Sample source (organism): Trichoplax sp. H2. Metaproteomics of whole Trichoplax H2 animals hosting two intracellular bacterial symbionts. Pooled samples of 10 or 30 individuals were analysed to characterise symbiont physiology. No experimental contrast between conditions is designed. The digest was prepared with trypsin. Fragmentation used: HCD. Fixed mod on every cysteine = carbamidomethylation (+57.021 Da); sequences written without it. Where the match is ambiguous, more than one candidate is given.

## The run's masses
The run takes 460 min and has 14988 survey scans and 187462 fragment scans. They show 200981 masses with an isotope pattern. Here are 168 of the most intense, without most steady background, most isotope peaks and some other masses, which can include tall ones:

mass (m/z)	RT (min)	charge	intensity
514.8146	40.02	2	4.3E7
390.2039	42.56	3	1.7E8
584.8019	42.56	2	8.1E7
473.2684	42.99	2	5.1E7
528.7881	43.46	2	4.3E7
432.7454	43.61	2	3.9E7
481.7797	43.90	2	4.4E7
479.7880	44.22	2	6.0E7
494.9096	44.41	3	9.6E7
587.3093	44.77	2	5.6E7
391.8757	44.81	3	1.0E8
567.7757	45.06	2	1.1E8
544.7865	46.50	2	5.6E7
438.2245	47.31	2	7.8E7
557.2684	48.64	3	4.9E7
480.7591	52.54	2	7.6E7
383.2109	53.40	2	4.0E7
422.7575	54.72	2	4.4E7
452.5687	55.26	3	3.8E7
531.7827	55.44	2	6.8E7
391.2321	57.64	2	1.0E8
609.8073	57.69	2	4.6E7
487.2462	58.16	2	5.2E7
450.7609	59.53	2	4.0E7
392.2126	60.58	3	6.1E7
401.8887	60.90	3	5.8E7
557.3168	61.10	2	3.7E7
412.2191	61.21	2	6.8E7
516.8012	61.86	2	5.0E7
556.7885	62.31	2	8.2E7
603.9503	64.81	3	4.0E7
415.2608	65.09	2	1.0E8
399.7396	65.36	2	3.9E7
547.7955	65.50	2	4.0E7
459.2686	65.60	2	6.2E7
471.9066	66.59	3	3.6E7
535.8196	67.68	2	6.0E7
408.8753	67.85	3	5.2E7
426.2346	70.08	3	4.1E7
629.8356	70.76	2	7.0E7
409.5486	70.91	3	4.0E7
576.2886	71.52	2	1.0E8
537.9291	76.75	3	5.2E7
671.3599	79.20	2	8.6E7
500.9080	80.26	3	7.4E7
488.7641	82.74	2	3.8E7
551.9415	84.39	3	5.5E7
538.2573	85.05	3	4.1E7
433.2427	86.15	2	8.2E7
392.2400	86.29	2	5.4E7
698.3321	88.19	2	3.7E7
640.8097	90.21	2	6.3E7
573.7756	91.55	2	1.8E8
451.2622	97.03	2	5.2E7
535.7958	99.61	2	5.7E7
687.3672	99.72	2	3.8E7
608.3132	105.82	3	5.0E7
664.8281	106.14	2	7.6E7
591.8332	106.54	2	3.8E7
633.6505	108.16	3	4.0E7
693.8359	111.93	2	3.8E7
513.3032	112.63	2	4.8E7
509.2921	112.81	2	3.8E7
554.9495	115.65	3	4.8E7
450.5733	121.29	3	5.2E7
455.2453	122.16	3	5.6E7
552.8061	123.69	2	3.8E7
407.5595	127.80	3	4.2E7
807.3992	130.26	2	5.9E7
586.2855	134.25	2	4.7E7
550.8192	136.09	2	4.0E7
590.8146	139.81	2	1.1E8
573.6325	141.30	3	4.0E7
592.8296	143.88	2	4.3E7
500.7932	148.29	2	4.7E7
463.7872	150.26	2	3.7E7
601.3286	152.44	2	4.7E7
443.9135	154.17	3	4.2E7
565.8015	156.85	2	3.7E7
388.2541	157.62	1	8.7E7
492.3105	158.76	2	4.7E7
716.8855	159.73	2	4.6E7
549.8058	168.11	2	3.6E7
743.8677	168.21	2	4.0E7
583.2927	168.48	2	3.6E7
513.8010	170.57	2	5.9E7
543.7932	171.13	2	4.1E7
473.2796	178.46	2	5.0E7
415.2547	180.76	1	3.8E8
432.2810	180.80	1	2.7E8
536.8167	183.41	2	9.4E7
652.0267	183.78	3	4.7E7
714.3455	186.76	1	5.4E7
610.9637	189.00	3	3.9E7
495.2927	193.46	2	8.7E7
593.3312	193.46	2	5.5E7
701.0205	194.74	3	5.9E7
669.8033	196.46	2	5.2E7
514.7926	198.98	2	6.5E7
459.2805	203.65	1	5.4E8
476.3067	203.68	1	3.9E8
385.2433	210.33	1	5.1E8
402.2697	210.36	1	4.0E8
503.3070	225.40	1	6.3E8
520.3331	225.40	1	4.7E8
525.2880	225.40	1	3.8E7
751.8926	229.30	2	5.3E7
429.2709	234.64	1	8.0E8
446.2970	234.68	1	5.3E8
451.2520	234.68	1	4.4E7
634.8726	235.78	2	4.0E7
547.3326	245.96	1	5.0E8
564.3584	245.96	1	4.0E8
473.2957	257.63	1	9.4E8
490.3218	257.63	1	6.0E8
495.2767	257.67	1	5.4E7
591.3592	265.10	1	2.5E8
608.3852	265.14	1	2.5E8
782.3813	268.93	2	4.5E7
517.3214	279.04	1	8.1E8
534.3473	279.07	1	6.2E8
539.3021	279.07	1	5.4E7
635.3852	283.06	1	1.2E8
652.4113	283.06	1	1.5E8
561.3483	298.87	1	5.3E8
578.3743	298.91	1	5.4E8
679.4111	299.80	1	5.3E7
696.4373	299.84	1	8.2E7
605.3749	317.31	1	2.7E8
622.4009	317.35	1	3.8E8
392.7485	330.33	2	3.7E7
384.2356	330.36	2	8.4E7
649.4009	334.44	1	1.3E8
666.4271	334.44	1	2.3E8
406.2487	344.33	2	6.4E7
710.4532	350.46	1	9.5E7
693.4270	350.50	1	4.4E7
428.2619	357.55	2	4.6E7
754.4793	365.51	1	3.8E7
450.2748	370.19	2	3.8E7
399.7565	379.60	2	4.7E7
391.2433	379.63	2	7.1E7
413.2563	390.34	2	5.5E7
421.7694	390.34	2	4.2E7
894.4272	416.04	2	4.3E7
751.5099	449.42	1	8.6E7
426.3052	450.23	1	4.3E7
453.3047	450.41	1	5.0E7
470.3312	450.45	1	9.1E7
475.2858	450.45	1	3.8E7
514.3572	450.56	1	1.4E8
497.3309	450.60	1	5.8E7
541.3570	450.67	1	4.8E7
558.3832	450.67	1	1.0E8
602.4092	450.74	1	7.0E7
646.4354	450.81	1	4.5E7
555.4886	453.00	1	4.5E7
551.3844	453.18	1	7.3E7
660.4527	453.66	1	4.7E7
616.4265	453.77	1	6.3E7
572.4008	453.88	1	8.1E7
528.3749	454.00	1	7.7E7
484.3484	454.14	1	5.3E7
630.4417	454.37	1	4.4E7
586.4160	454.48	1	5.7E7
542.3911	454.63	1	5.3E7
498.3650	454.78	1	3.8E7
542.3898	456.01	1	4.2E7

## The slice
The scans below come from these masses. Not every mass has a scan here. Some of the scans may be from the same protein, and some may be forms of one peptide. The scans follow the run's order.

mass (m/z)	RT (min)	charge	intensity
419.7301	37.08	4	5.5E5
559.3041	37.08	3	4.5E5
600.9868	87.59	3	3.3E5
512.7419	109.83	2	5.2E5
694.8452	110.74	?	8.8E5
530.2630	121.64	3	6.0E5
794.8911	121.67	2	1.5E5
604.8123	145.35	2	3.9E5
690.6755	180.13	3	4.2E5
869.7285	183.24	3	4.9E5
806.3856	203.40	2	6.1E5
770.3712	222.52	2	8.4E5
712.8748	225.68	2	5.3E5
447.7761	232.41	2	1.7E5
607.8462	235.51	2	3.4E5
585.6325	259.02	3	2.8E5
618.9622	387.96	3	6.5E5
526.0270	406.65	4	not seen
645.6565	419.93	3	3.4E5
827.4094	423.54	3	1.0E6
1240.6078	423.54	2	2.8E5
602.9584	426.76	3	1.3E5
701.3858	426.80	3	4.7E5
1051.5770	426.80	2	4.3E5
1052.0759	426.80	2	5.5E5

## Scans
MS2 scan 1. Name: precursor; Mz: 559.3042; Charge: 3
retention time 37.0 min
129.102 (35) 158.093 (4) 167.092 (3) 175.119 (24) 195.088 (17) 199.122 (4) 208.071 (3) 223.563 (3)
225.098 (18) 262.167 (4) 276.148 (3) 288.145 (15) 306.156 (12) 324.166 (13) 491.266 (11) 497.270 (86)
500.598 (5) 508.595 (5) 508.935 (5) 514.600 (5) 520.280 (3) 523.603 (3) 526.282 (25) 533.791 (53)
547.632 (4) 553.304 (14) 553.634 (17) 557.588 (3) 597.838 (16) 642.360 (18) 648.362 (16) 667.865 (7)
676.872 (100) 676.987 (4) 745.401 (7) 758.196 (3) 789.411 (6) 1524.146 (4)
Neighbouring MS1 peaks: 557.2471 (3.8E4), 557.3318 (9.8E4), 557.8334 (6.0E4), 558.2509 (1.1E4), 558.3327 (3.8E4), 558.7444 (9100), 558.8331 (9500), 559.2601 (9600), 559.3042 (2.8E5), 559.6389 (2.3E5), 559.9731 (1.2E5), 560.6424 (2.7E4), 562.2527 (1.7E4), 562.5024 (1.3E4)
Top candidate: VSHGTKPGNRPGAIER
Est. probability: 90%
Alternative assignments: -
Source protein: COMM domain-containing protein 5 (TRIADDRAFT_56449, B3RY62, Trichoplax adhaerens)
Fragment annotation: 175.119 is y1 +R, 642.360 is y6, 533.791 is y10++, 597.838 is y11++ +K, 648.362 is y12++ +T, 676.872 is y13++ +G, 745.401 is y14++ +H, 497.270 is y14+++, 526.282 is y15+++ +S, 324.166 is b3 +VSH, 158.093 is y1-NH3, 667.865 is y13-H2O++, 306.156 is b3-H2O, 553.304 is prec-H2O+++, 553.634 is prec-NH3+++, 167.092 is internal HG-CO, 195.088 is internal HG, 225.098 is internal SH

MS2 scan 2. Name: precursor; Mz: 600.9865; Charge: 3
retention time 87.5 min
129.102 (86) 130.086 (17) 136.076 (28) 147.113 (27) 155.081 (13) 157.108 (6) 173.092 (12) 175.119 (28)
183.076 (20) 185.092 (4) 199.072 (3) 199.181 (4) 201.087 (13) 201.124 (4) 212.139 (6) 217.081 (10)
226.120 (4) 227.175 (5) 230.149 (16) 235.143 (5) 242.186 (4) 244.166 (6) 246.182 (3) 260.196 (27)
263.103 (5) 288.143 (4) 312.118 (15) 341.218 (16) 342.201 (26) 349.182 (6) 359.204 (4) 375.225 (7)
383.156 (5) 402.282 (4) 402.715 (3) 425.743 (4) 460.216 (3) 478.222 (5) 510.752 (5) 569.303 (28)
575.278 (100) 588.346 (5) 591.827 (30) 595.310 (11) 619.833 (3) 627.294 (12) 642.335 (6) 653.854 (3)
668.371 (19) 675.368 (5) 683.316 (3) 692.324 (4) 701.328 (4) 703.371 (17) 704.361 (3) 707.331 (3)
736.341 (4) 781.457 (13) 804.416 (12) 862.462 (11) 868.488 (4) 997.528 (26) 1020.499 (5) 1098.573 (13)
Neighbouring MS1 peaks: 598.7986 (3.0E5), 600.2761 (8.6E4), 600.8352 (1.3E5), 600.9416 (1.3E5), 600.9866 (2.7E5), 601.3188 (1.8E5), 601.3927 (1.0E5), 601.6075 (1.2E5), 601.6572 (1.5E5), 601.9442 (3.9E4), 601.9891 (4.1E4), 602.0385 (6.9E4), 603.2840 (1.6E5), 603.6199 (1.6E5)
Top candidate: RPISDVLSETKPESSR
Est. probability: 99%
Alternative assignments: -
Source protein: Survival of motor neuron-related-splicing factor 30 (TRIADDRAFT_5809, B3S2B8, Trichoplax adhaerens)
Fragment annotation: 175.119 is y1 +R, 349.182 is y3 +SS, 478.222 is y4 +E, 575.278 is y5 +P, 288.143 is y5++, 703.371 is y6 +K, 804.416 is y7 +T, 402.715 is y7++, 1020.499 is y9 +SE, 510.752 is y9++, 569.303 is b5, 668.371 is b6 +V, 781.457 is b7 +L, 868.488 is b8 +S, 997.528 is b9 +E, 1098.573 is b10 +T, 157.108 is y1-H2O, 460.216 is y4-H2O, 425.743 is b8-H2O++, 653.854 is b12-NH3++, 595.310 is prec-NH3+++

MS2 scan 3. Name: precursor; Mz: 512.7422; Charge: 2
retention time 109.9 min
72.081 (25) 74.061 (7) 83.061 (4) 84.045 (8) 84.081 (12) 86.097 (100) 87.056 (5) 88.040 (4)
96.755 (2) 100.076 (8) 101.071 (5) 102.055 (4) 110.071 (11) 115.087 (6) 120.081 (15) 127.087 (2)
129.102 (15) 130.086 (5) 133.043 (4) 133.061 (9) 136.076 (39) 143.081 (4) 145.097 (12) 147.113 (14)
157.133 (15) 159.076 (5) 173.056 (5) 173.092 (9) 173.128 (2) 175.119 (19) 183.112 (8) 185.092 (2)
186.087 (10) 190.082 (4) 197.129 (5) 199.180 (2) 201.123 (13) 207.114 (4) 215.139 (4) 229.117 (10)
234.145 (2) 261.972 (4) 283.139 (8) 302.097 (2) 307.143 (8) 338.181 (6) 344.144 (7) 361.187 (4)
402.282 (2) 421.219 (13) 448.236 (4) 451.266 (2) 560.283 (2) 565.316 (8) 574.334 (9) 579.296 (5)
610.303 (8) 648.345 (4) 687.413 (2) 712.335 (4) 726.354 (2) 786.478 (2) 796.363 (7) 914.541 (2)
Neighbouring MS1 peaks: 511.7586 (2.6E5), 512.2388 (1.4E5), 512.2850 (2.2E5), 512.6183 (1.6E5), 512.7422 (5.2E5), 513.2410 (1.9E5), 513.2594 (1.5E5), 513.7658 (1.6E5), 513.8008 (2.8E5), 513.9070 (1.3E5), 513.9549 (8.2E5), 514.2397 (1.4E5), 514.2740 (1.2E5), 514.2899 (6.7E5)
Top candidate: LDDAVGFCK
Est. probability: 99%
Alternative assignments: -
Source protein: Poly(A)-specific ribonuclease RNA-binding domain-containing protein (TRIADDRAFT_52927, B3RMU1, Trichoplax adhaerens)
Fragment annotation: 147.113 is y1 +K, 307.143 is y2 +C, 610.303 is y5 +VGF, 796.363 is y7 +DA, 229.117 is b2 +LD, 344.144 is b3 +D, 129.102 is y1-H2O, 130.086 is y1-NH3, 201.123 is a2, 302.097 is internal DDA, 72.081 is imm(V), 84.081 is imm(K-NH3), 86.097 is imm(L/I), 88.040 is imm(D), 120.081 is imm(F), 133.043 is imm(C(cam))

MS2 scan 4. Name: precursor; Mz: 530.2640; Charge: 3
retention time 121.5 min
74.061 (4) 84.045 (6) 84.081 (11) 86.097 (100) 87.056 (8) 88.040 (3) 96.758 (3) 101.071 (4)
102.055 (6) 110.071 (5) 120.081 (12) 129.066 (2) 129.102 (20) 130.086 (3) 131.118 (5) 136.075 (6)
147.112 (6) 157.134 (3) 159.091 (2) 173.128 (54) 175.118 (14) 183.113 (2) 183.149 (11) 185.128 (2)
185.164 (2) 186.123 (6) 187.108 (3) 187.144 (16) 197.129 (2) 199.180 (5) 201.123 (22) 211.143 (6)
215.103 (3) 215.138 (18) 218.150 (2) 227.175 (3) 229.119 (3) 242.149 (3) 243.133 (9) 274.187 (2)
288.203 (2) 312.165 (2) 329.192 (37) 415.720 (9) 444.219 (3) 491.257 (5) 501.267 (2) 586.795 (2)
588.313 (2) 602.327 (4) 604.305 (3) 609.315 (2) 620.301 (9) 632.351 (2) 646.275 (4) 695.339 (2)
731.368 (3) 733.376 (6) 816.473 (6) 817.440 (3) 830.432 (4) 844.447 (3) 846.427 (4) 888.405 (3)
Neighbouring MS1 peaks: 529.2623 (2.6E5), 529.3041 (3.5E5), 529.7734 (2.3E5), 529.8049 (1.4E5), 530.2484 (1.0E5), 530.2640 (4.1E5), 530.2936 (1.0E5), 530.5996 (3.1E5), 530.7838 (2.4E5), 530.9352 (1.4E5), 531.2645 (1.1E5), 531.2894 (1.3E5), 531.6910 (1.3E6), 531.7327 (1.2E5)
Top candidate: SLTDGKVELSDDPGR
Est. probability: 99%
Alternative assignments: -
Source protein: Pyroglutamyl-peptidase I (TRIADDRAFT_63763, B3RSD2, Trichoplax adhaerens)
Fragment annotation: 175.118 is y1 +R, 329.192 is y3 +PG, 444.219 is y4 +D, 646.275 is y6 +SD, 888.405 is y8 +EL, 586.795 is y11++ +GKV, 201.123 is b2 +SL, 830.432 is b8, 415.720 is b8++, 312.165 is y3-NH3, 183.113 is b2-H2O, 173.128 is a2, 186.123 is internal GK, 187.144 is internal LT-CO, 197.129 is internal LT-H2O, 215.138 is internal LT, 229.119 is internal VE, 243.133 is internal EL, 74.061 is imm(T), 84.045 is imm(E-H2O), 84.081 is imm(K-NH3), 86.097 is imm(L/I), 88.040 is imm(D), 102.055 is imm(E)

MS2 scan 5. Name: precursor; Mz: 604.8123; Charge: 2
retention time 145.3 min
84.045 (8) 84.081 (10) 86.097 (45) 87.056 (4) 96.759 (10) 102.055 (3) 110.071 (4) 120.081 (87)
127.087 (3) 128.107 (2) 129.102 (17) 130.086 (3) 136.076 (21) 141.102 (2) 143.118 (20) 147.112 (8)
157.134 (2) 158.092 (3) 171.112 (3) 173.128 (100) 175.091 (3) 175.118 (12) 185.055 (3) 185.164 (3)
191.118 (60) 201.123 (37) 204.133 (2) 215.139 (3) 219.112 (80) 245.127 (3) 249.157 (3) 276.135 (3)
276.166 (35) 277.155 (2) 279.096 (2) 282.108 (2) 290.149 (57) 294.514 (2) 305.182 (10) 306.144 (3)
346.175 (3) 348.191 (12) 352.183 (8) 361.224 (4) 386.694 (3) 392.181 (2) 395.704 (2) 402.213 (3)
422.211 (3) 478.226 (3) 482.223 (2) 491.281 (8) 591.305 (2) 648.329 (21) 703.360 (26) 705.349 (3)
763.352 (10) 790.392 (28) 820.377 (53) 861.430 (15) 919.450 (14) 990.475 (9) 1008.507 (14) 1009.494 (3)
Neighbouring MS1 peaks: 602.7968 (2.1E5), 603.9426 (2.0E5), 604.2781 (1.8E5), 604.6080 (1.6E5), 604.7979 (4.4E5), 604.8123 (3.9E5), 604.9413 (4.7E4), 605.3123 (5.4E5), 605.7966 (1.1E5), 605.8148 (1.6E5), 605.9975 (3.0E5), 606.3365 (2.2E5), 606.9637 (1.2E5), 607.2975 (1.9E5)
Top candidate: SIFASPDSVTGK
Est. probability: 99%
Alternative assignments: -
Source protein: Survival of motor neuron-related-splicing factor 30 (TRIADDRAFT_5809, B3S2B8, Trichoplax adhaerens)
Fragment annotation: 147.112 is y1 +K, 204.133 is y2 +G, 305.182 is y3 +T, 491.281 is y5 +SV, 703.360 is y7 +PD, 352.183 is y7++, 790.392 is y8 +S, 395.704 is y8++, 861.430 is y9 +A, 201.123 is b2 +SI, 348.191 is b3 +F, 129.102 is y1-H2O, 130.086 is y1-NH3, 386.694 is y8-H2O++, 422.211 is y9-H2O++, 173.128 is a2, 191.118 is internal FA-CO, 219.112 is internal FA, 306.144 is internal FAS, 84.081 is imm(K-NH3), 86.097 is imm(L/I), 120.081 is imm(F)

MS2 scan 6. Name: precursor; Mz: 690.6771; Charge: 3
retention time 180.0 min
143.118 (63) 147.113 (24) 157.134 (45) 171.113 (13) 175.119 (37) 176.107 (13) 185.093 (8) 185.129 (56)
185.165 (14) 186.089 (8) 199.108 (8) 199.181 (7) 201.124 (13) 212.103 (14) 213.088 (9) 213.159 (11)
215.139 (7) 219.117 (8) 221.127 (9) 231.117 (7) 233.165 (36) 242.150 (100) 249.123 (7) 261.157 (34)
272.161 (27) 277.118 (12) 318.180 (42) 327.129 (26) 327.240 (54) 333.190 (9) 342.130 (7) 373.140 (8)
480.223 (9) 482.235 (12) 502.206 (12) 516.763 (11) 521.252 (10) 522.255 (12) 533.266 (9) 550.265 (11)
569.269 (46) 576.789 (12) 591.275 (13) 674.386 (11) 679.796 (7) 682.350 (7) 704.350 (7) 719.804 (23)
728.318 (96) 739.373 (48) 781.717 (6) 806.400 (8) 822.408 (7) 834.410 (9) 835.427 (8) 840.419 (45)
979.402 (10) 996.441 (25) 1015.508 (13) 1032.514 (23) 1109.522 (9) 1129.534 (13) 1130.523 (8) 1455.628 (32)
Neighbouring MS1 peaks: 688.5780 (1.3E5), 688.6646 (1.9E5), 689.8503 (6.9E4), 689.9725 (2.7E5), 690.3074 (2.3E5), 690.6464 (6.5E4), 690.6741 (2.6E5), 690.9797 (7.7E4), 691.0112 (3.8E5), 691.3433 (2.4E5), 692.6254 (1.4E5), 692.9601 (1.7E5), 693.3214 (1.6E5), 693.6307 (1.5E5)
Top candidate: LAGIFLPNDGACHINSENK
Est. probability: 85%
Alternative assignments: -
Source protein: Integrin beta (TRIADDRAFT_23256, B3RT85, Trichoplax adhaerens)
Fragment annotation: 147.113 is y1 +K, 261.157 is y2 +N, 591.275 is y5 +NSE, 704.350 is y6 +I, 679.796 is y12++, 1455.628 is y13 +P, 728.318 is y13++, 185.129 is b2 +LA, 242.150 is b3 +G, 719.804 is y13-NH3++, 157.134 is a2, 318.180 is internal GIF, 327.129 is internal PND

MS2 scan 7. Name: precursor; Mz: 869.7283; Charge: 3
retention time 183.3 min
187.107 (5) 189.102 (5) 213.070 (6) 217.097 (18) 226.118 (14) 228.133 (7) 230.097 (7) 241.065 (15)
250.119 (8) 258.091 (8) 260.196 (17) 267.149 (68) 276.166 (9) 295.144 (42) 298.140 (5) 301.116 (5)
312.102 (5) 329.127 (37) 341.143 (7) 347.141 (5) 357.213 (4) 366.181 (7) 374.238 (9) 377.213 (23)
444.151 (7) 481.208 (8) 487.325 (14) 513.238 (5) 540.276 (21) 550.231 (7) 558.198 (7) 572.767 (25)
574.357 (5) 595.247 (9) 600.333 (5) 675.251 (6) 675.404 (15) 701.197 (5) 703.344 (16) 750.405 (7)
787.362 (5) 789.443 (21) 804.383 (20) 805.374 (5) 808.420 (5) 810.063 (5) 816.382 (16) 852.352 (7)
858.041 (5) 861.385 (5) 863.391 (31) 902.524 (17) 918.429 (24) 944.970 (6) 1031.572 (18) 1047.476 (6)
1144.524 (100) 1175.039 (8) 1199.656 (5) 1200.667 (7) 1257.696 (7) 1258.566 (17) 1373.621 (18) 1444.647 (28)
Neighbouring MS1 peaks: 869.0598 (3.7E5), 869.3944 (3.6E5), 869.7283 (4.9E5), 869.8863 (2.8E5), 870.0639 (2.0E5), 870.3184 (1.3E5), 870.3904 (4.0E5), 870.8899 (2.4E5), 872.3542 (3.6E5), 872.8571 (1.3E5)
Top candidate: CPADNCCIDKDGPAELNTSLNLK picked at isotope +2
Est. probability: 99%
Alternative assignments: -
Source protein: Pyroglutamyl-peptidase I (TRIADDRAFT_63763, B3RSD2, Trichoplax adhaerens)
Fragment annotation: 260.196 is y2 +LK, 374.238 is y3 +N, 487.325 is y4 +L, 574.357 is y5 +S, 675.404 is y6 +T, 789.443 is y7 +N, 902.524 is y8 +L, 1031.572 is y9 +E, 1199.656 is y11 +PA, 600.333 is y11++, 750.405 is y14++ +KDG, 258.091 is b2 +CP, 329.127 is b3 +A, 444.151 is b4 +D, 558.198 is b5 +N, 675.251 is b11++, 357.213 is y3-NH3, 701.197 is b6-NH3, 230.097 is a2, 863.391 is prec-NH3+++, 226.118 is internal GPA, 298.140 is internal PAE, 301.116 is internal ADN, 341.143 is internal DGPA, 1200.667 is y11 isotope

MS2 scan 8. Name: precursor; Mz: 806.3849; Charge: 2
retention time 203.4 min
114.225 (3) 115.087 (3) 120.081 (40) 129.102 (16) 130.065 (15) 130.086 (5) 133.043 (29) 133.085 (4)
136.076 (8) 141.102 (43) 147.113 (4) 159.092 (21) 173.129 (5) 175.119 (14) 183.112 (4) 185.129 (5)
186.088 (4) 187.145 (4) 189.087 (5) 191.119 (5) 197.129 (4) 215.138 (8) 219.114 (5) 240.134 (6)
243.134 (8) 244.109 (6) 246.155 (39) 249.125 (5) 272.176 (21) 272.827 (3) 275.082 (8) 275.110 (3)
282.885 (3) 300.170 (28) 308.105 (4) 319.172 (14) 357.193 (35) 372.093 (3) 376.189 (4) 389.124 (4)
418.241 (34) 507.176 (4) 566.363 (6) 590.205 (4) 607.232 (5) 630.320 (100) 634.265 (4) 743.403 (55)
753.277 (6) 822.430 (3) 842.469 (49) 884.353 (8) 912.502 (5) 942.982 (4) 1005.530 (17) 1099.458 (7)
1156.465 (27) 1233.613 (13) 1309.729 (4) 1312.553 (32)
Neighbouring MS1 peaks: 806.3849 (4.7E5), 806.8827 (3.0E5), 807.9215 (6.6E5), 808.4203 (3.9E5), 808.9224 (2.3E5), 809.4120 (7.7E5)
Top candidate: AFCNNYVLPDVSGR
Est. probability: 99%
Alternative assignments: -
Source protein: Pyroglutamyl-peptidase I (TRIADDRAFT_63763, B3RSD2, Trichoplax adhaerens)
Fragment annotation: 175.119 is y1 +R, 319.172 is y3 +SG, 418.241 is y4 +V, 630.320 is y6 +PD, 743.403 is y7 +L, 842.469 is y8 +V, 1005.530 is y9 +Y, 1233.613 is y11 +NN, 219.114 is b2 +AF, 607.232 is b5 +CNN, 590.205 is b5-NH3, 753.277 is b6-NH3, 191.119 is a2, 275.082 is internal CN, 308.105 is internal FC, 389.124 is internal CNN, 120.081 is imm(F), 133.043 is imm(C(cam)), 136.076 is imm(Y)

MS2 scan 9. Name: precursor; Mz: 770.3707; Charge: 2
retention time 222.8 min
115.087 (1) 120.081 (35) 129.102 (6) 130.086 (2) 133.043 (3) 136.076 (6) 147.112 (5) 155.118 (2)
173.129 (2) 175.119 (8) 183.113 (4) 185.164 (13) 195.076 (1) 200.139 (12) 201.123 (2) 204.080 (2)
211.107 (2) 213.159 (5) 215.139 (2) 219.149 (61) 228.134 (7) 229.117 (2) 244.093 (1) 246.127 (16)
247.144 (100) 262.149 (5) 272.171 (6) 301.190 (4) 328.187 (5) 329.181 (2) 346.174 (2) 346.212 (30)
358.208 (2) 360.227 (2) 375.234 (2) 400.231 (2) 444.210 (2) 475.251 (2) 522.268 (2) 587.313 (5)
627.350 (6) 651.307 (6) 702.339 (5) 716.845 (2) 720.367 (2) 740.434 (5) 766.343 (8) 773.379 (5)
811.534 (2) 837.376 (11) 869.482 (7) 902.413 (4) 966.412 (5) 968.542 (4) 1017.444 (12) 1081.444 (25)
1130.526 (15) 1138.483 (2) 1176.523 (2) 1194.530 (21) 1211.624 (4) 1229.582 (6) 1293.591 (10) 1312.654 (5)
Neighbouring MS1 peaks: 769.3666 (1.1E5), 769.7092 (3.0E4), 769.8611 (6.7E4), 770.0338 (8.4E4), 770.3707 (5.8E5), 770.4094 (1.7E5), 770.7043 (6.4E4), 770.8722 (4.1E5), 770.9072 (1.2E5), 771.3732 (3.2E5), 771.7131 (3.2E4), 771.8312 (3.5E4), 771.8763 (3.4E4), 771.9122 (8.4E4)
Top candidate: no reliable match

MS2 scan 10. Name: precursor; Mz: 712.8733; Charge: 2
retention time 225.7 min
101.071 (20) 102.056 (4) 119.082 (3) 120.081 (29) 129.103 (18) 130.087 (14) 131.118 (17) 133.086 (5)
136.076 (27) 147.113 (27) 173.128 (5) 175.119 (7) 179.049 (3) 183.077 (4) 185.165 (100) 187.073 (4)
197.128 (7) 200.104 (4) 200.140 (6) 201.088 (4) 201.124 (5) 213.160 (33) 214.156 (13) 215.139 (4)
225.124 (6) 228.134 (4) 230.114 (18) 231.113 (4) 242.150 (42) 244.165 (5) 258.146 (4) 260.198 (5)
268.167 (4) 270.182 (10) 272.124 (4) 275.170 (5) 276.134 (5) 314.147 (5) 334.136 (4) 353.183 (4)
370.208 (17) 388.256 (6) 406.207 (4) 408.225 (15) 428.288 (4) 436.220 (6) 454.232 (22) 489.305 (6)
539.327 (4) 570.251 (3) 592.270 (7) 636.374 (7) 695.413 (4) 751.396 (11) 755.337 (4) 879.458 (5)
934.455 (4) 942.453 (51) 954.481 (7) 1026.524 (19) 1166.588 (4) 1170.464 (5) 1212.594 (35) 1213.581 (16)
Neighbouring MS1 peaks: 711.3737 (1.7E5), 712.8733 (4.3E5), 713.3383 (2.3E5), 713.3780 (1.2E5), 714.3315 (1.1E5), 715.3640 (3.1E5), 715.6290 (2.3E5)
Top candidate: LVGEFQDFTLQK
Est. probability: 99%
Alternative assignments: -
Source protein: Poly(A)-specific ribonuclease RNA-binding domain-containing protein (TRIADDRAFT_52927, B3RMU1, Trichoplax adhaerens)
Fragment annotation: 147.113 is y1 +K, 275.170 is y2 +Q, 388.256 is y3 +L, 489.305 is y4 +T, 636.374 is y5 +F, 751.396 is y6 +D, 879.458 is y7 +Q, 1026.524 is y8 +F, 1212.594 is y10 +GE, 213.160 is b2 +LV, 270.182 is b3 +G, 129.103 is y1-H2O, 130.087 is y1-NH3, 258.146 is y2-NH3, 185.165 is a2, 187.073 is internal GE, 197.128 is internal TL-H2O, 214.156 is internal LQ-CO, 215.139 is internal TL, 242.150 is internal LQ, 276.134 is internal FQ, 101.071 is imm(Q), 102.056 is imm(E), 120.081 is imm(F)

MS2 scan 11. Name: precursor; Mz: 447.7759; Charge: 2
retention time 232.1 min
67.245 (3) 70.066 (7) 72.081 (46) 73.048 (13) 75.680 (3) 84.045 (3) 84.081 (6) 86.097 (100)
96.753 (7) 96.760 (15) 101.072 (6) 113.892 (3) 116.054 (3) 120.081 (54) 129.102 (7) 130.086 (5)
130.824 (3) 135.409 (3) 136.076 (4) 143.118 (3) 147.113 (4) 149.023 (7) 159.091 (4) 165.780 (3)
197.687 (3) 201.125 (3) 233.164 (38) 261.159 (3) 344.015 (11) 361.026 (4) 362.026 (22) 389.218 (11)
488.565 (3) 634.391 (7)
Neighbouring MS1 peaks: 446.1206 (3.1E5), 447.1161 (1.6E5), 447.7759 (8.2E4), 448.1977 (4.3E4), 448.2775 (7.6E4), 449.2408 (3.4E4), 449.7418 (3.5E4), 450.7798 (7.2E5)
Top candidate: LFLIFNK
Est. probability: 80%
Alternative assignments: -
Source protein: Timeless N-terminal domain-containing protein (TRIADDRAFT_53559, B3RPI9, Trichoplax adhaerens), if the peptide is right
Fragment annotation: 147.113 is y1 +K, 261.159 is b2 +LF, 634.391 is b5 +LIF, 129.102 is y1-H2O, 130.086 is y1-NH3, 233.164 is a2, 84.081 is imm(K-NH3), 86.097 is imm(L/I), 120.081 is imm(F)

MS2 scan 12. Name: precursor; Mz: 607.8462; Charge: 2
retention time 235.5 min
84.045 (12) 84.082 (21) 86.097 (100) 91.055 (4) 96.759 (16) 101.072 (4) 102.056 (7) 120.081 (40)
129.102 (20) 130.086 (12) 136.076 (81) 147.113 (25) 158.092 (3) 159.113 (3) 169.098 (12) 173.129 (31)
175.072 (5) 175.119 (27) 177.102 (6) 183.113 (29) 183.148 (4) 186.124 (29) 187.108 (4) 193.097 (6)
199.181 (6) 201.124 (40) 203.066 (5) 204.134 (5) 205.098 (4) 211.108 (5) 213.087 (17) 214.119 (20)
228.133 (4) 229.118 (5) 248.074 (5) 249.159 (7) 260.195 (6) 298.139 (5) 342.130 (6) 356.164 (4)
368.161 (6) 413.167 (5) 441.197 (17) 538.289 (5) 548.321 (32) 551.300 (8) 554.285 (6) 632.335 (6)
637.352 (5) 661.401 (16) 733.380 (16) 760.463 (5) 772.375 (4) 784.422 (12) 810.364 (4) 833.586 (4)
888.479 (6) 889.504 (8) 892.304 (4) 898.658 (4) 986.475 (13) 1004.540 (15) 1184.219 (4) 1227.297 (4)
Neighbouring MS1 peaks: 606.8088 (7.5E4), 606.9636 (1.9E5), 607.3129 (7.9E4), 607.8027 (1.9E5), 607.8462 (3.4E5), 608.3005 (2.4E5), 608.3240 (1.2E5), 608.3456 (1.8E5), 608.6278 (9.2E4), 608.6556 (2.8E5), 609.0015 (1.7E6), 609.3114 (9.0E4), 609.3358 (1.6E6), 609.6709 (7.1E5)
Top candidate: IPDEVIPYLR
Est. probability: 90%
Alternative assignments: -
Source protein: COMM domain-containing protein 5 (TRIADDRAFT_56449, B3RY62, Trichoplax adhaerens)
Fragment annotation: 175.119 is y1 +R, 548.321 is y4 +PYL, 661.401 is y5 +I, 760.463 is y6 +V, 889.504 is y7 +E, 1004.540 is y8 +D, 551.300 is y9++ +P, 554.285 is b5, 158.092 is y1-NH3, 183.148 is a2, 342.130 is internal PDE, 441.197 is internal PDEV, 84.045 is imm(E-H2O), 86.097 is imm(L/I), 102.056 is imm(E), 136.076 is imm(Y)
Probably mixed in: EVSDFVDYIK, 2+, precursor 607.80. Ions: 147.113 is y1, 229.118 is b2, 260.195 is y2, 538.289 is y4, 637.352 is y5, 784.422 is y6, 986.475 is y8

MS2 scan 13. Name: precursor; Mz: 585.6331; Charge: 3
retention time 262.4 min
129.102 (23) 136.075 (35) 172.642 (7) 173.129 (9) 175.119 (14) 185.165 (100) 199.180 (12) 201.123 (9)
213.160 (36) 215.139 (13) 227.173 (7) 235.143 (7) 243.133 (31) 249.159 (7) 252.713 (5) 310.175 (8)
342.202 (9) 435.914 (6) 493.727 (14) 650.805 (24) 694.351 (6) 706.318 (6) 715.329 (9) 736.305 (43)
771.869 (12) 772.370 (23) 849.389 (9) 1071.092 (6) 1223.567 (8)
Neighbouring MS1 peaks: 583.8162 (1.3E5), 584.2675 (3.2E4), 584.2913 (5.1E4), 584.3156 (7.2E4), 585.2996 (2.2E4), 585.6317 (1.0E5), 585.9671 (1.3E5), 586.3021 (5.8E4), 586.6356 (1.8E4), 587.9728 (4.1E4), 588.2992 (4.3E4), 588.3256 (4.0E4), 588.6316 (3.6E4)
Top candidate: not identified

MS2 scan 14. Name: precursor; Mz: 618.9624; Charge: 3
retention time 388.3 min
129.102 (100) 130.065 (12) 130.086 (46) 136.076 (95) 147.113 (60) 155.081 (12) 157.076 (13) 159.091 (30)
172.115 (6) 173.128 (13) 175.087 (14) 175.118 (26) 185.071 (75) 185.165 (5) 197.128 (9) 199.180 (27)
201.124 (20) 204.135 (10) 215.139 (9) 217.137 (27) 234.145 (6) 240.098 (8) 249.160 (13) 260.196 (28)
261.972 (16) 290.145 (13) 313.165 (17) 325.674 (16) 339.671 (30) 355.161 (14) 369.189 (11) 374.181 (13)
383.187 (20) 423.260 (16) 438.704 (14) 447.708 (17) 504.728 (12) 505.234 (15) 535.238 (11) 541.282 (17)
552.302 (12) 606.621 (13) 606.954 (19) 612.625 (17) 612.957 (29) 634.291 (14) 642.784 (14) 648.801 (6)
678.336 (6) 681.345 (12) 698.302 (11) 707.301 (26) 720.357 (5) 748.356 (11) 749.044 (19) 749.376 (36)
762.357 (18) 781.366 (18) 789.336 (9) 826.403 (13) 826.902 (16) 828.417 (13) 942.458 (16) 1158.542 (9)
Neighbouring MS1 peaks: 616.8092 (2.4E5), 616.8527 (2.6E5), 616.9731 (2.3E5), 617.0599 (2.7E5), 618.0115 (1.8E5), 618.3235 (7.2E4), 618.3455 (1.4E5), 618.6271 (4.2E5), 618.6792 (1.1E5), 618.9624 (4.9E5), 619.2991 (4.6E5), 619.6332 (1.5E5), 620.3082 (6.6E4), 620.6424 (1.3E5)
Top candidate: none found

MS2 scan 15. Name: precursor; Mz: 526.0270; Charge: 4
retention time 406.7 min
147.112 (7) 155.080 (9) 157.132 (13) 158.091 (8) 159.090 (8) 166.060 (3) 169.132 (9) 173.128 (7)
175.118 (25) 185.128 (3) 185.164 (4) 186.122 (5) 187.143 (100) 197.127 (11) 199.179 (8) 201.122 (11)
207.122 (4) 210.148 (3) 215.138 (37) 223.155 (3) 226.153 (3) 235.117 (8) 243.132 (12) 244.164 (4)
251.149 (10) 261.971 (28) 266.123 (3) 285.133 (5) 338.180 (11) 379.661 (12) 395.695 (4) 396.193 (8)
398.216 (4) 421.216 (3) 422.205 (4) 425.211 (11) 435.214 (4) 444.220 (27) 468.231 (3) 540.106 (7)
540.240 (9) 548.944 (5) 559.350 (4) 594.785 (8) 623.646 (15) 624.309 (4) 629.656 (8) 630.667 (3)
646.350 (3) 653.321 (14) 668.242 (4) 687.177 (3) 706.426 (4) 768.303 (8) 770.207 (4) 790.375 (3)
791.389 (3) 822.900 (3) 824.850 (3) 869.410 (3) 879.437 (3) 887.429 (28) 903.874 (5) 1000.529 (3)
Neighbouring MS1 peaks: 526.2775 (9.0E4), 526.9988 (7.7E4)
Top candidate: TLELLEHQHLPHIDSYR
Est. probability: 99%
Alternative assignments: -
Source protein: Exocyst complex component (TRIADDRAFT_60734, B3S984, Trichoplax adhaerens)
Fragment annotation: 175.118 is y1 +R, 338.180 is y2 +Y, 425.211 is y3 +S, 540.240 is y4 +D, 653.321 is y5 +I, 790.375 is y6 +H, 395.695 is y6++, 887.429 is y7 +P, 444.220 is y7++, 1000.529 is y8 +L, 468.231 is y11+++ +HQH, 822.900 is y13++ +LE, 548.944 is y13+++, 629.656 is y15+++ +EL, 215.138 is b2 +TL, 158.091 is y1-NH3, 869.410 is y7-H2O, 435.214 is y7-H2O++, 624.309 is y10-H2O++, 197.127 is b2-H2O, 187.143 is a2, 207.122 is internal PH-CO, 223.155 is internal HL-CO, 235.117 is internal PH, 243.132 is internal LE, 251.149 is internal HL, 266.123 is internal HQ

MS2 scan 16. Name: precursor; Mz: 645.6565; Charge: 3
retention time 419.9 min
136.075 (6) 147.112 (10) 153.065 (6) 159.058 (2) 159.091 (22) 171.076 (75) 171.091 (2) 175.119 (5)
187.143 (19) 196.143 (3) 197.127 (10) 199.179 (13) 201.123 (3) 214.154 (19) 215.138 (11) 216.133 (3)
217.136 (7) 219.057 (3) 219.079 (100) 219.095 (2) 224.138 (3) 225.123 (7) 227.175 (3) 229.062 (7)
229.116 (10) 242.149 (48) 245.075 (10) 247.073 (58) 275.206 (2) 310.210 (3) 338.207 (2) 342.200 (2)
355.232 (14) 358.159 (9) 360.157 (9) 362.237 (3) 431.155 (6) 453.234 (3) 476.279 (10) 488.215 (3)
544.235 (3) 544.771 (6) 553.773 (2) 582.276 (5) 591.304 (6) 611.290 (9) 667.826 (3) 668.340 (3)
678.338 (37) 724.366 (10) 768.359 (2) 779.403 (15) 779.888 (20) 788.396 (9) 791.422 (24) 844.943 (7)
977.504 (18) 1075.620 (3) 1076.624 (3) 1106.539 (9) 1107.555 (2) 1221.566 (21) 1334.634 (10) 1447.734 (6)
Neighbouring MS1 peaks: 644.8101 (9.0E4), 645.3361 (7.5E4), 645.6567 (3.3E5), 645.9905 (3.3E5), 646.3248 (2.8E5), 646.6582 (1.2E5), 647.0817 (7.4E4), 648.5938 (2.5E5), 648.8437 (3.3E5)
Top candidate: DMIQLIDEWLSDNSKK
Est. probability: 99%
Alternative assignments: -
Source protein: Poly(A)-specific ribonuclease RNA-binding domain-containing protein (TRIADDRAFT_52927, B3RMU1, Trichoplax adhaerens)
Fragment annotation: 147.112 is y1 +K, 275.206 is y2 +K, 362.237 is y3 +S, 476.279 is y4 +N, 591.304 is y5 +D, 678.338 is y6 +S, 791.422 is y7 +L, 977.504 is y8 +W, 1106.539 is y9 +E, 553.773 is y9++, 1221.566 is y10 +D, 611.290 is y10++, 667.826 is y11++ +I, 1447.734 is y12 +L, 724.366 is y12++, 788.396 is y13++ +Q, 844.943 is y14++ +I, 247.073 is b2 +DM, 360.157 is b3 +I, 488.215 is b4 +Q, 544.771 is y9-H2O++, 779.403 is y13-H2O++, 779.888 is y13-NH3++, 229.062 is b2-H2O, 219.079 is a2, 199.179 is internal LI-CO, 201.123 is internal LS, 214.154 is internal IQ-CO, 216.133 is internal SK, 227.175 is internal LI, 229.116 is internal ID, 242.149 is internal IQ, 245.075 is internal DE, 342.200 is internal LID, 355.232 is internal IQL, 358.159 is internal IDE, 431.155 is internal DEW, 544.235 is internal IDEW, 159.091 is imm(W)

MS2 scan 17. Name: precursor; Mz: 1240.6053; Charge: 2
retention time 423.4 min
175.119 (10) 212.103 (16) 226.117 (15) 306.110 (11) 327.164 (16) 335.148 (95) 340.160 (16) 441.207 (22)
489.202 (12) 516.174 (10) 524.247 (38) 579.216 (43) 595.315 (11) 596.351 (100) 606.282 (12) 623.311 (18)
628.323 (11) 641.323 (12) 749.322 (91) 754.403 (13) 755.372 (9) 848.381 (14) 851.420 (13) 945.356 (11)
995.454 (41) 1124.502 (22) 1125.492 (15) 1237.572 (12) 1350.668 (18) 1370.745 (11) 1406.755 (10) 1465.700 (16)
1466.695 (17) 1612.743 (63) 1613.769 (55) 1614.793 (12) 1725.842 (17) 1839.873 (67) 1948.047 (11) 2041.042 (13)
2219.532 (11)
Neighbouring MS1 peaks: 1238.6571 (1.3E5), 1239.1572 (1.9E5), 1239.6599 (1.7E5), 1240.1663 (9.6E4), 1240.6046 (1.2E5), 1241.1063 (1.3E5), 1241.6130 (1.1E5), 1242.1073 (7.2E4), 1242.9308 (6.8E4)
Top candidate: NPQTTVNIFDLIEFVGIEDCR
Est. probability: 99%
Alternative assignments: -
Source protein: Uncharacterized protein (TRIADDRAFT_62368, B3SDK9, Trichoplax adhaerens)
Fragment annotation: 175.119 is y1 +R, 335.148 is y2 +C, 579.216 is y4 +ED, 749.322 is y6 +GI, 848.381 is y7 +V, 995.454 is y8 +F, 1124.502 is y9 +E, 1237.572 is y10 +I, 1350.668 is y11 +L, 1465.700 is y12 +D, 1612.743 is y13 +F, 1725.842 is y14 +I, 1839.873 is y15 +N, 212.103 is b2 +NP, 340.160 is b3 +Q, 441.207 is b4 +T, 641.323 is b6 +TV, 755.372 is b7 +N, 524.247 is b5-H2O, 623.311 is b6-H2O, 851.420 is b8-NH3, 1614.793 is b14-H2O, 226.117 is internal PQ, 327.164 is internal PQT, 1466.695 is y12 isotope

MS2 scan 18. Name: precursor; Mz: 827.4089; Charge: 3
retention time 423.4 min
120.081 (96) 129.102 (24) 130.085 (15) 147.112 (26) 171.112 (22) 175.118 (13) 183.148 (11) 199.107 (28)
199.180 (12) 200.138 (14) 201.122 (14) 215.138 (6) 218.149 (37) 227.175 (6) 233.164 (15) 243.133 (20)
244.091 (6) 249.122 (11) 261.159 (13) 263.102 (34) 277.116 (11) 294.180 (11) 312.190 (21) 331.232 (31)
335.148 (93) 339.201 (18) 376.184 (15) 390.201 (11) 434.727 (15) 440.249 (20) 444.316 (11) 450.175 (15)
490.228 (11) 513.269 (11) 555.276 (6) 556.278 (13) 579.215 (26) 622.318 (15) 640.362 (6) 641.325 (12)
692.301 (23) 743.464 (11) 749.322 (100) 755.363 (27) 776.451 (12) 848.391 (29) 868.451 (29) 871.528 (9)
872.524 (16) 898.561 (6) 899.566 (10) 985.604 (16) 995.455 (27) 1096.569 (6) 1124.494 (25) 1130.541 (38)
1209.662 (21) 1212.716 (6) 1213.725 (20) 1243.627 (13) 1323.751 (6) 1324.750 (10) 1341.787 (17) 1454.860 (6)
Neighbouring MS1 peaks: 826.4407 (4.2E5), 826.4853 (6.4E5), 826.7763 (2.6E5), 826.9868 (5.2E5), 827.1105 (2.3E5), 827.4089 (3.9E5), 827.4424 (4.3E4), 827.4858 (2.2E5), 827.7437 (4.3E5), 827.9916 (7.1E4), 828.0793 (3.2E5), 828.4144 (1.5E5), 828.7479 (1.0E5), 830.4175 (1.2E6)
Same neutral mass as scan 17, in a different charge state and at about the same time. The peaks in common include that scan's b7, y1, y2, y4, y6, y7, y8 and y9.
Top candidate: NPQTTVNIFDLIEFVGIEDCR
Est. probability: 98%
Alternative assignments: -
Source protein: Uncharacterized protein (TRIADDRAFT_62368, B3SDK9, Trichoplax adhaerens)
Fragment annotation: 175.118 is y1 +R, 335.148 is y2 +C, 450.175 is y3 +D, 579.215 is y4 +E, 692.301 is y5 +I, 749.322 is y6 +G, 848.391 is y7 +V, 995.455 is y8 +F, 1124.494 is y9 +E, 641.325 is b6, 755.363 is b7 +N, 868.451 is b8 +I, 1130.541 is b10 +FD, 1243.627 is b11 +L, 171.112 is internal GI, 199.180 is internal LI-CO, 201.122 is internal TV, 215.138 is internal IE-CO, 227.175 is internal LI, 233.164 is internal IF-CO, 243.133 is internal IE, 249.122 is internal EF-CO, 261.159 is internal IF, 263.102 is internal FD, 277.116 is internal EF, 376.184 is internal IFD, 390.201 is internal IEF, 490.228 is internal NIFD, 120.081 is imm(F)

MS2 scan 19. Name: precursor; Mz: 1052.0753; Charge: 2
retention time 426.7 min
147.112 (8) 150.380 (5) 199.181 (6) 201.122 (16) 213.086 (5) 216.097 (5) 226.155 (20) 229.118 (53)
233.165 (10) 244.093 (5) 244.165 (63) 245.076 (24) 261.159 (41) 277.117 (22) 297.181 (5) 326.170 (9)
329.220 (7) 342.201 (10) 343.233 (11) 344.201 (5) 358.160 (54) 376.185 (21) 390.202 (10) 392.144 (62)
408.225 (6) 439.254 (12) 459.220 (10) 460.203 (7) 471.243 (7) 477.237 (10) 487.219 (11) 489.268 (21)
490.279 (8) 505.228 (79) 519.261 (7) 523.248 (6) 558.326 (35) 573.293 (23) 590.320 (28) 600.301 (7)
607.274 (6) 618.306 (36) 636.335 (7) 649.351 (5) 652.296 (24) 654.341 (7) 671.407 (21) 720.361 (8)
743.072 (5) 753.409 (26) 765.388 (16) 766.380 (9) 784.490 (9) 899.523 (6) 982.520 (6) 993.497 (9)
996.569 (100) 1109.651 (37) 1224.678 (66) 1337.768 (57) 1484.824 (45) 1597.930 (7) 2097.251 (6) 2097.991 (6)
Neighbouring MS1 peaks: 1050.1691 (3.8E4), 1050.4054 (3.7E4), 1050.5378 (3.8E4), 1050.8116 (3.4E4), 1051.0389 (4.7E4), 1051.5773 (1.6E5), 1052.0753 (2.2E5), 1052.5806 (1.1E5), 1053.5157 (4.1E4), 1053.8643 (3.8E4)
Top candidate: LDEFLFLDLPDIISQVPK picked at isotope +1
Est. probability: 99%
Alternative assignments: -
Source protein: EF-hand domain-containing protein (TRIADDRAFT_26061, B3RY45, Trichoplax adhaerens)
Fragment annotation: 147.112 is y1 +K, 244.165 is y2 +P, 343.233 is y3 +V, 558.326 is y5 +SQ, 671.407 is y6 +I, 784.490 is y7 +I, 899.523 is y8 +D, 996.569 is y9 +P, 1109.651 is y10 +L, 1224.678 is y11 +D, 1337.768 is y12 +L, 1484.824 is y13 +F, 1597.930 is y14 +L, 229.118 is b2 +LD, 358.160 is b3 +E, 505.228 is b4 +F, 618.306 is b5 +L, 765.388 is b6 +F, 993.497 is b8 +LD, 226.155 is y2-H2O, 490.279 is y9-NH3++, 487.219 is b4-H2O, 600.301 is b5-H2O, 201.122 is a2, 477.237 is a4, 590.320 is a5, 213.086 is internal PD, 216.097 is internal SQ, 233.165 is internal FL-CO, 245.076 is internal DE, 261.159 is internal FL, 277.117 is internal EF, 326.170 is internal DLP, 342.201 is internal LDL, 376.185 is internal FLD, 390.202 is internal EFL, 392.144 is internal DEF, 408.225 is internal FLF, 439.254 is internal LDLP, 489.268 is internal LFLD, 654.341 is internal PDIISQ

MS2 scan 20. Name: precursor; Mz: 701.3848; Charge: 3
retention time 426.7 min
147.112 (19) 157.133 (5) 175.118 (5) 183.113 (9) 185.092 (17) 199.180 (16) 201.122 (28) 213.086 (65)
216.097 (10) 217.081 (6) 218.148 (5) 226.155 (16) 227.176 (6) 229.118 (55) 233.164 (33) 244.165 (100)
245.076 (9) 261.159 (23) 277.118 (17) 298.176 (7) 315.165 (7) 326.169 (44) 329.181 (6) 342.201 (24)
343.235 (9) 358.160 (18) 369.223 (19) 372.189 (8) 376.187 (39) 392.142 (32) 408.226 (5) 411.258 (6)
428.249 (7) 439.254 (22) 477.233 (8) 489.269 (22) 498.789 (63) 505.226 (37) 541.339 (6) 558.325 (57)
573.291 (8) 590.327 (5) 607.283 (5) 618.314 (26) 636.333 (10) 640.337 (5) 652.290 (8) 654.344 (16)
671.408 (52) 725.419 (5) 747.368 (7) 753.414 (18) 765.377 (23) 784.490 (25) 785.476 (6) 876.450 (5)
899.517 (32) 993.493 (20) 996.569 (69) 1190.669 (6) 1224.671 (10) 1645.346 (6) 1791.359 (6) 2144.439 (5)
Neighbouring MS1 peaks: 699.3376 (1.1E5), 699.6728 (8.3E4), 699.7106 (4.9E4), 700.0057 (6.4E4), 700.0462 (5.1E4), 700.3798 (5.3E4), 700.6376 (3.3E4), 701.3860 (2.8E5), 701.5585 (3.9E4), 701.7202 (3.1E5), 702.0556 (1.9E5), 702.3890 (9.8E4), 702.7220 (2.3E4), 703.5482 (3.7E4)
Top candidate: LDEFLFLDLPDIISQVPK
Est. probability: 99%
Alternative assignments: -
Source protein: EF-hand domain-containing protein (TRIADDRAFT_26061, B3RY45, Trichoplax adhaerens)
Fragment annotation: 147.112 is y1 +K, 244.165 is y2 +P, 343.235 is y3 +V, 558.325 is y5 +SQ, 671.408 is y6 +I, 784.490 is y7 +I, 899.517 is y8 +D, 996.569 is y9 +P, 498.789 is y9++, 1224.671 is y11 +DL, 229.118 is b2 +LD, 358.160 is b3 +E, 505.226 is b4 +F, 618.314 is b5 +L, 765.377 is b6 +F, 993.493 is b8 +LD, 226.155 is y2-H2O, 747.368 is b6-H2O, 201.122 is a2, 477.233 is a4, 185.092 is internal PD-CO, 199.180 is internal II-CO, 213.086 is internal PD, 216.097 is internal SQ, 217.081 is internal DE-CO, 227.176 is internal II, 233.164 is internal FL-CO, 245.076 is internal DE, 261.159 is internal FL, 277.118 is internal EF, 315.165 is internal SQV, 326.169 is internal DLP, 329.181 is internal ISQ, 342.201 is internal LDL, 376.187 is internal FLD, 392.142 is internal DEF, 408.226 is internal FLF, 428.249 is internal ISQV, 439.254 is internal LDLP, 489.269 is internal LFLD, 654.344 is internal PDIISQ

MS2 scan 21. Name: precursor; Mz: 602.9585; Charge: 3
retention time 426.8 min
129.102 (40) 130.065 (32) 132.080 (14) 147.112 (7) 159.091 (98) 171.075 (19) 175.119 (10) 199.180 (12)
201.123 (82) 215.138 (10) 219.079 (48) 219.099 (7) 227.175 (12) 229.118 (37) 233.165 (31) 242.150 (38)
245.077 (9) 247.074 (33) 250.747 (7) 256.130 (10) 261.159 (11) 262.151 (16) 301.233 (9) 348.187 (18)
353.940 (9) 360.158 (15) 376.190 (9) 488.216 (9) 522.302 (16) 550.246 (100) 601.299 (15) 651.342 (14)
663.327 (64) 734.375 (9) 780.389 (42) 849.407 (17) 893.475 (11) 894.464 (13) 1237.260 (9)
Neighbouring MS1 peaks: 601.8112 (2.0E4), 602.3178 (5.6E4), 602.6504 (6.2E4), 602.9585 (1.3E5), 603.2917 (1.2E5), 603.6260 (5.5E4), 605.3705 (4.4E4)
Compared with scan 16, the neutral mass is about 128.09 Da lighter. Shared peaks include that scan's b2, b3, b4 and y1. Moved by the same mass: scan 16's y4 to 348.187 (y3 here), y6 to 550.246 (y5 here), y7 to 663.327 (y6 here), y8 to 849.407 (y7 here).
Top candidate: DMIQLIDEWLSDNSK
Est. probability: 99%
Alternative assignments: -
Source protein: Poly(A)-specific ribonuclease RNA-binding domain-containing protein (TRIADDRAFT_52927, B3RMU1, Trichoplax adhaerens)
Fragment annotation: 147.112 is y1 +K, 348.187 is y3 +NS, 550.246 is y5 +SD, 663.327 is y6 +L, 849.407 is y7 +W, 247.074 is b2 +DM, 360.158 is b3 +I, 488.216 is b4 +Q, 601.299 is b5 +L, 129.102 is y1-H2O, 219.079 is a2, 199.180 is internal LI-CO, 201.123 is internal LS, 227.175 is internal LI, 242.150 is internal IQ, 245.077 is internal DE, 159.091 is imm(W)
Probably mixed in: DLDPGTISLIEEFLSR, 3+, precursor 602.32. Ions: 175.119 is y1, 229.118 is b2, 262.151 is y2, 522.302 is y4, 651.342 is y5, 780.389 is y6, 893.475 is y7

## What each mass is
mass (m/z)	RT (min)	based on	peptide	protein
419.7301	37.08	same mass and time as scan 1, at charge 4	VSHGTKPGNRPGAIER	COMM domain-containing protein 5 (B3RY62)
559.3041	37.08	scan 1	VSHGTKPGNRPGAIER	COMM domain-containing protein 5 (B3RY62)
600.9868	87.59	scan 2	RPISDVLSETKPESSR	Survival of motor neuron-related-splicing factor 30 (B3S2B8)
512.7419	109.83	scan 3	LDDAVGFCK	Poly(A)-specific ribonuclease RNA-binding domain-containing protein (B3RMU1)
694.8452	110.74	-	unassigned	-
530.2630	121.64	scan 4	SLTDGKVELSDDPGR	Pyroglutamyl-peptidase I (B3RSD2)
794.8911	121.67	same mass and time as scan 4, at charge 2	SLTDGKVELSDDPGR	Pyroglutamyl-peptidase I (B3RSD2)
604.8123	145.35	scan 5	SIFASPDSVTGK	Survival of motor neuron-related-splicing factor 30 (B3S2B8)
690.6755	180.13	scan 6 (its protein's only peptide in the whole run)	LAGIFLPNDGACHINSENK	Integrin beta (B3RT85) (rests on one peptide)
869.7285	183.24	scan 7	CPADNCCIDKDGPAELNTSLNLK picked at isotope +2	Pyroglutamyl-peptidase I (B3RSD2)
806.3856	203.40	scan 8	AFCNNYVLPDVSGR	Pyroglutamyl-peptidase I (B3RSD2)
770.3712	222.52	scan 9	unassigned	-
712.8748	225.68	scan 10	LVGEFQDFTLQK	Poly(A)-specific ribonuclease RNA-binding domain-containing protein (B3RMU1)
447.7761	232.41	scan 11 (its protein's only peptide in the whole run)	LFLIFNK (uncertain)	Timeless N-terminal domain-containing protein (B3RPI9), if the peptide is right (rests on one peptide)
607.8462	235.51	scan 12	IPDEVIPYLR	COMM domain-containing protein 5 (B3RY62)
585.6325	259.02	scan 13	unassigned	-
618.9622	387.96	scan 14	unassigned	-
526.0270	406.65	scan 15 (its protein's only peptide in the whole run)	TLELLEHQHLPHIDSYR	Exocyst complex component (B3S984) (rests on one peptide)
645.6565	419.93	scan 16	DMIQLIDEWLSDNSKK	Poly(A)-specific ribonuclease RNA-binding domain-containing protein (B3RMU1)
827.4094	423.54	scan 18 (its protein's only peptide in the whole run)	NPQTTVNIFDLIEFVGIEDCR	Uncharacterized protein (B3SDK9) (rests on one peptide)
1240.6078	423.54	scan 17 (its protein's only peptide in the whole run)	NPQTTVNIFDLIEFVGIEDCR	Uncharacterized protein (B3SDK9) (rests on one peptide)
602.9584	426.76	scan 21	DMIQLIDEWLSDNSK	Poly(A)-specific ribonuclease RNA-binding domain-containing protein (B3RMU1)
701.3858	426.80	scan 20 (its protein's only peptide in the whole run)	LDEFLFLDLPDIISQVPK	EF-hand domain-containing protein (B3RY45) (rests on one peptide)
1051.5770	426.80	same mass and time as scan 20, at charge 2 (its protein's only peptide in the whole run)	LDEFLFLDLPDIISQVPK	EF-hand domain-containing protein (B3RY45) (rests on one peptide)
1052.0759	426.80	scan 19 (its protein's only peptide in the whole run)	LDEFLFLDLPDIISQVPK picked at isotope +1	EF-hand domain-containing protein (B3RY45) (rests on one peptide)

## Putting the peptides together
- Scans 1 and 12: 2 peptides of COMM domain-containing protein 5 (TRIADDRAFT_56449, B3RY62, Trichoplax adhaerens). These scans cover residues 5-20 and 118-127 of its 192 residues.
- Scans 2 and 5: 2 peptides of Survival of motor neuron-related-splicing factor 30 (TRIADDRAFT_5809, B3S2B8, Trichoplax adhaerens). These scans cover residues 125-140 and 196-207 of its 223 residues.
- Scans 3, 10, 16 and 21: 4 peptides of Poly(A)-specific ribonuclease RNA-binding domain-containing protein (TRIADDRAFT_52927, B3RMU1, Trichoplax adhaerens). These scans cover residues 200-215, 281-289 and 448-459 of its 511 residues.
- Scans 4, 7 and 8: 3 peptides of Pyroglutamyl-peptidase I (TRIADDRAFT_63763, B3RSD2, Trichoplax adhaerens). These scans cover residues 87-123 and 132-146 of its 201 residues.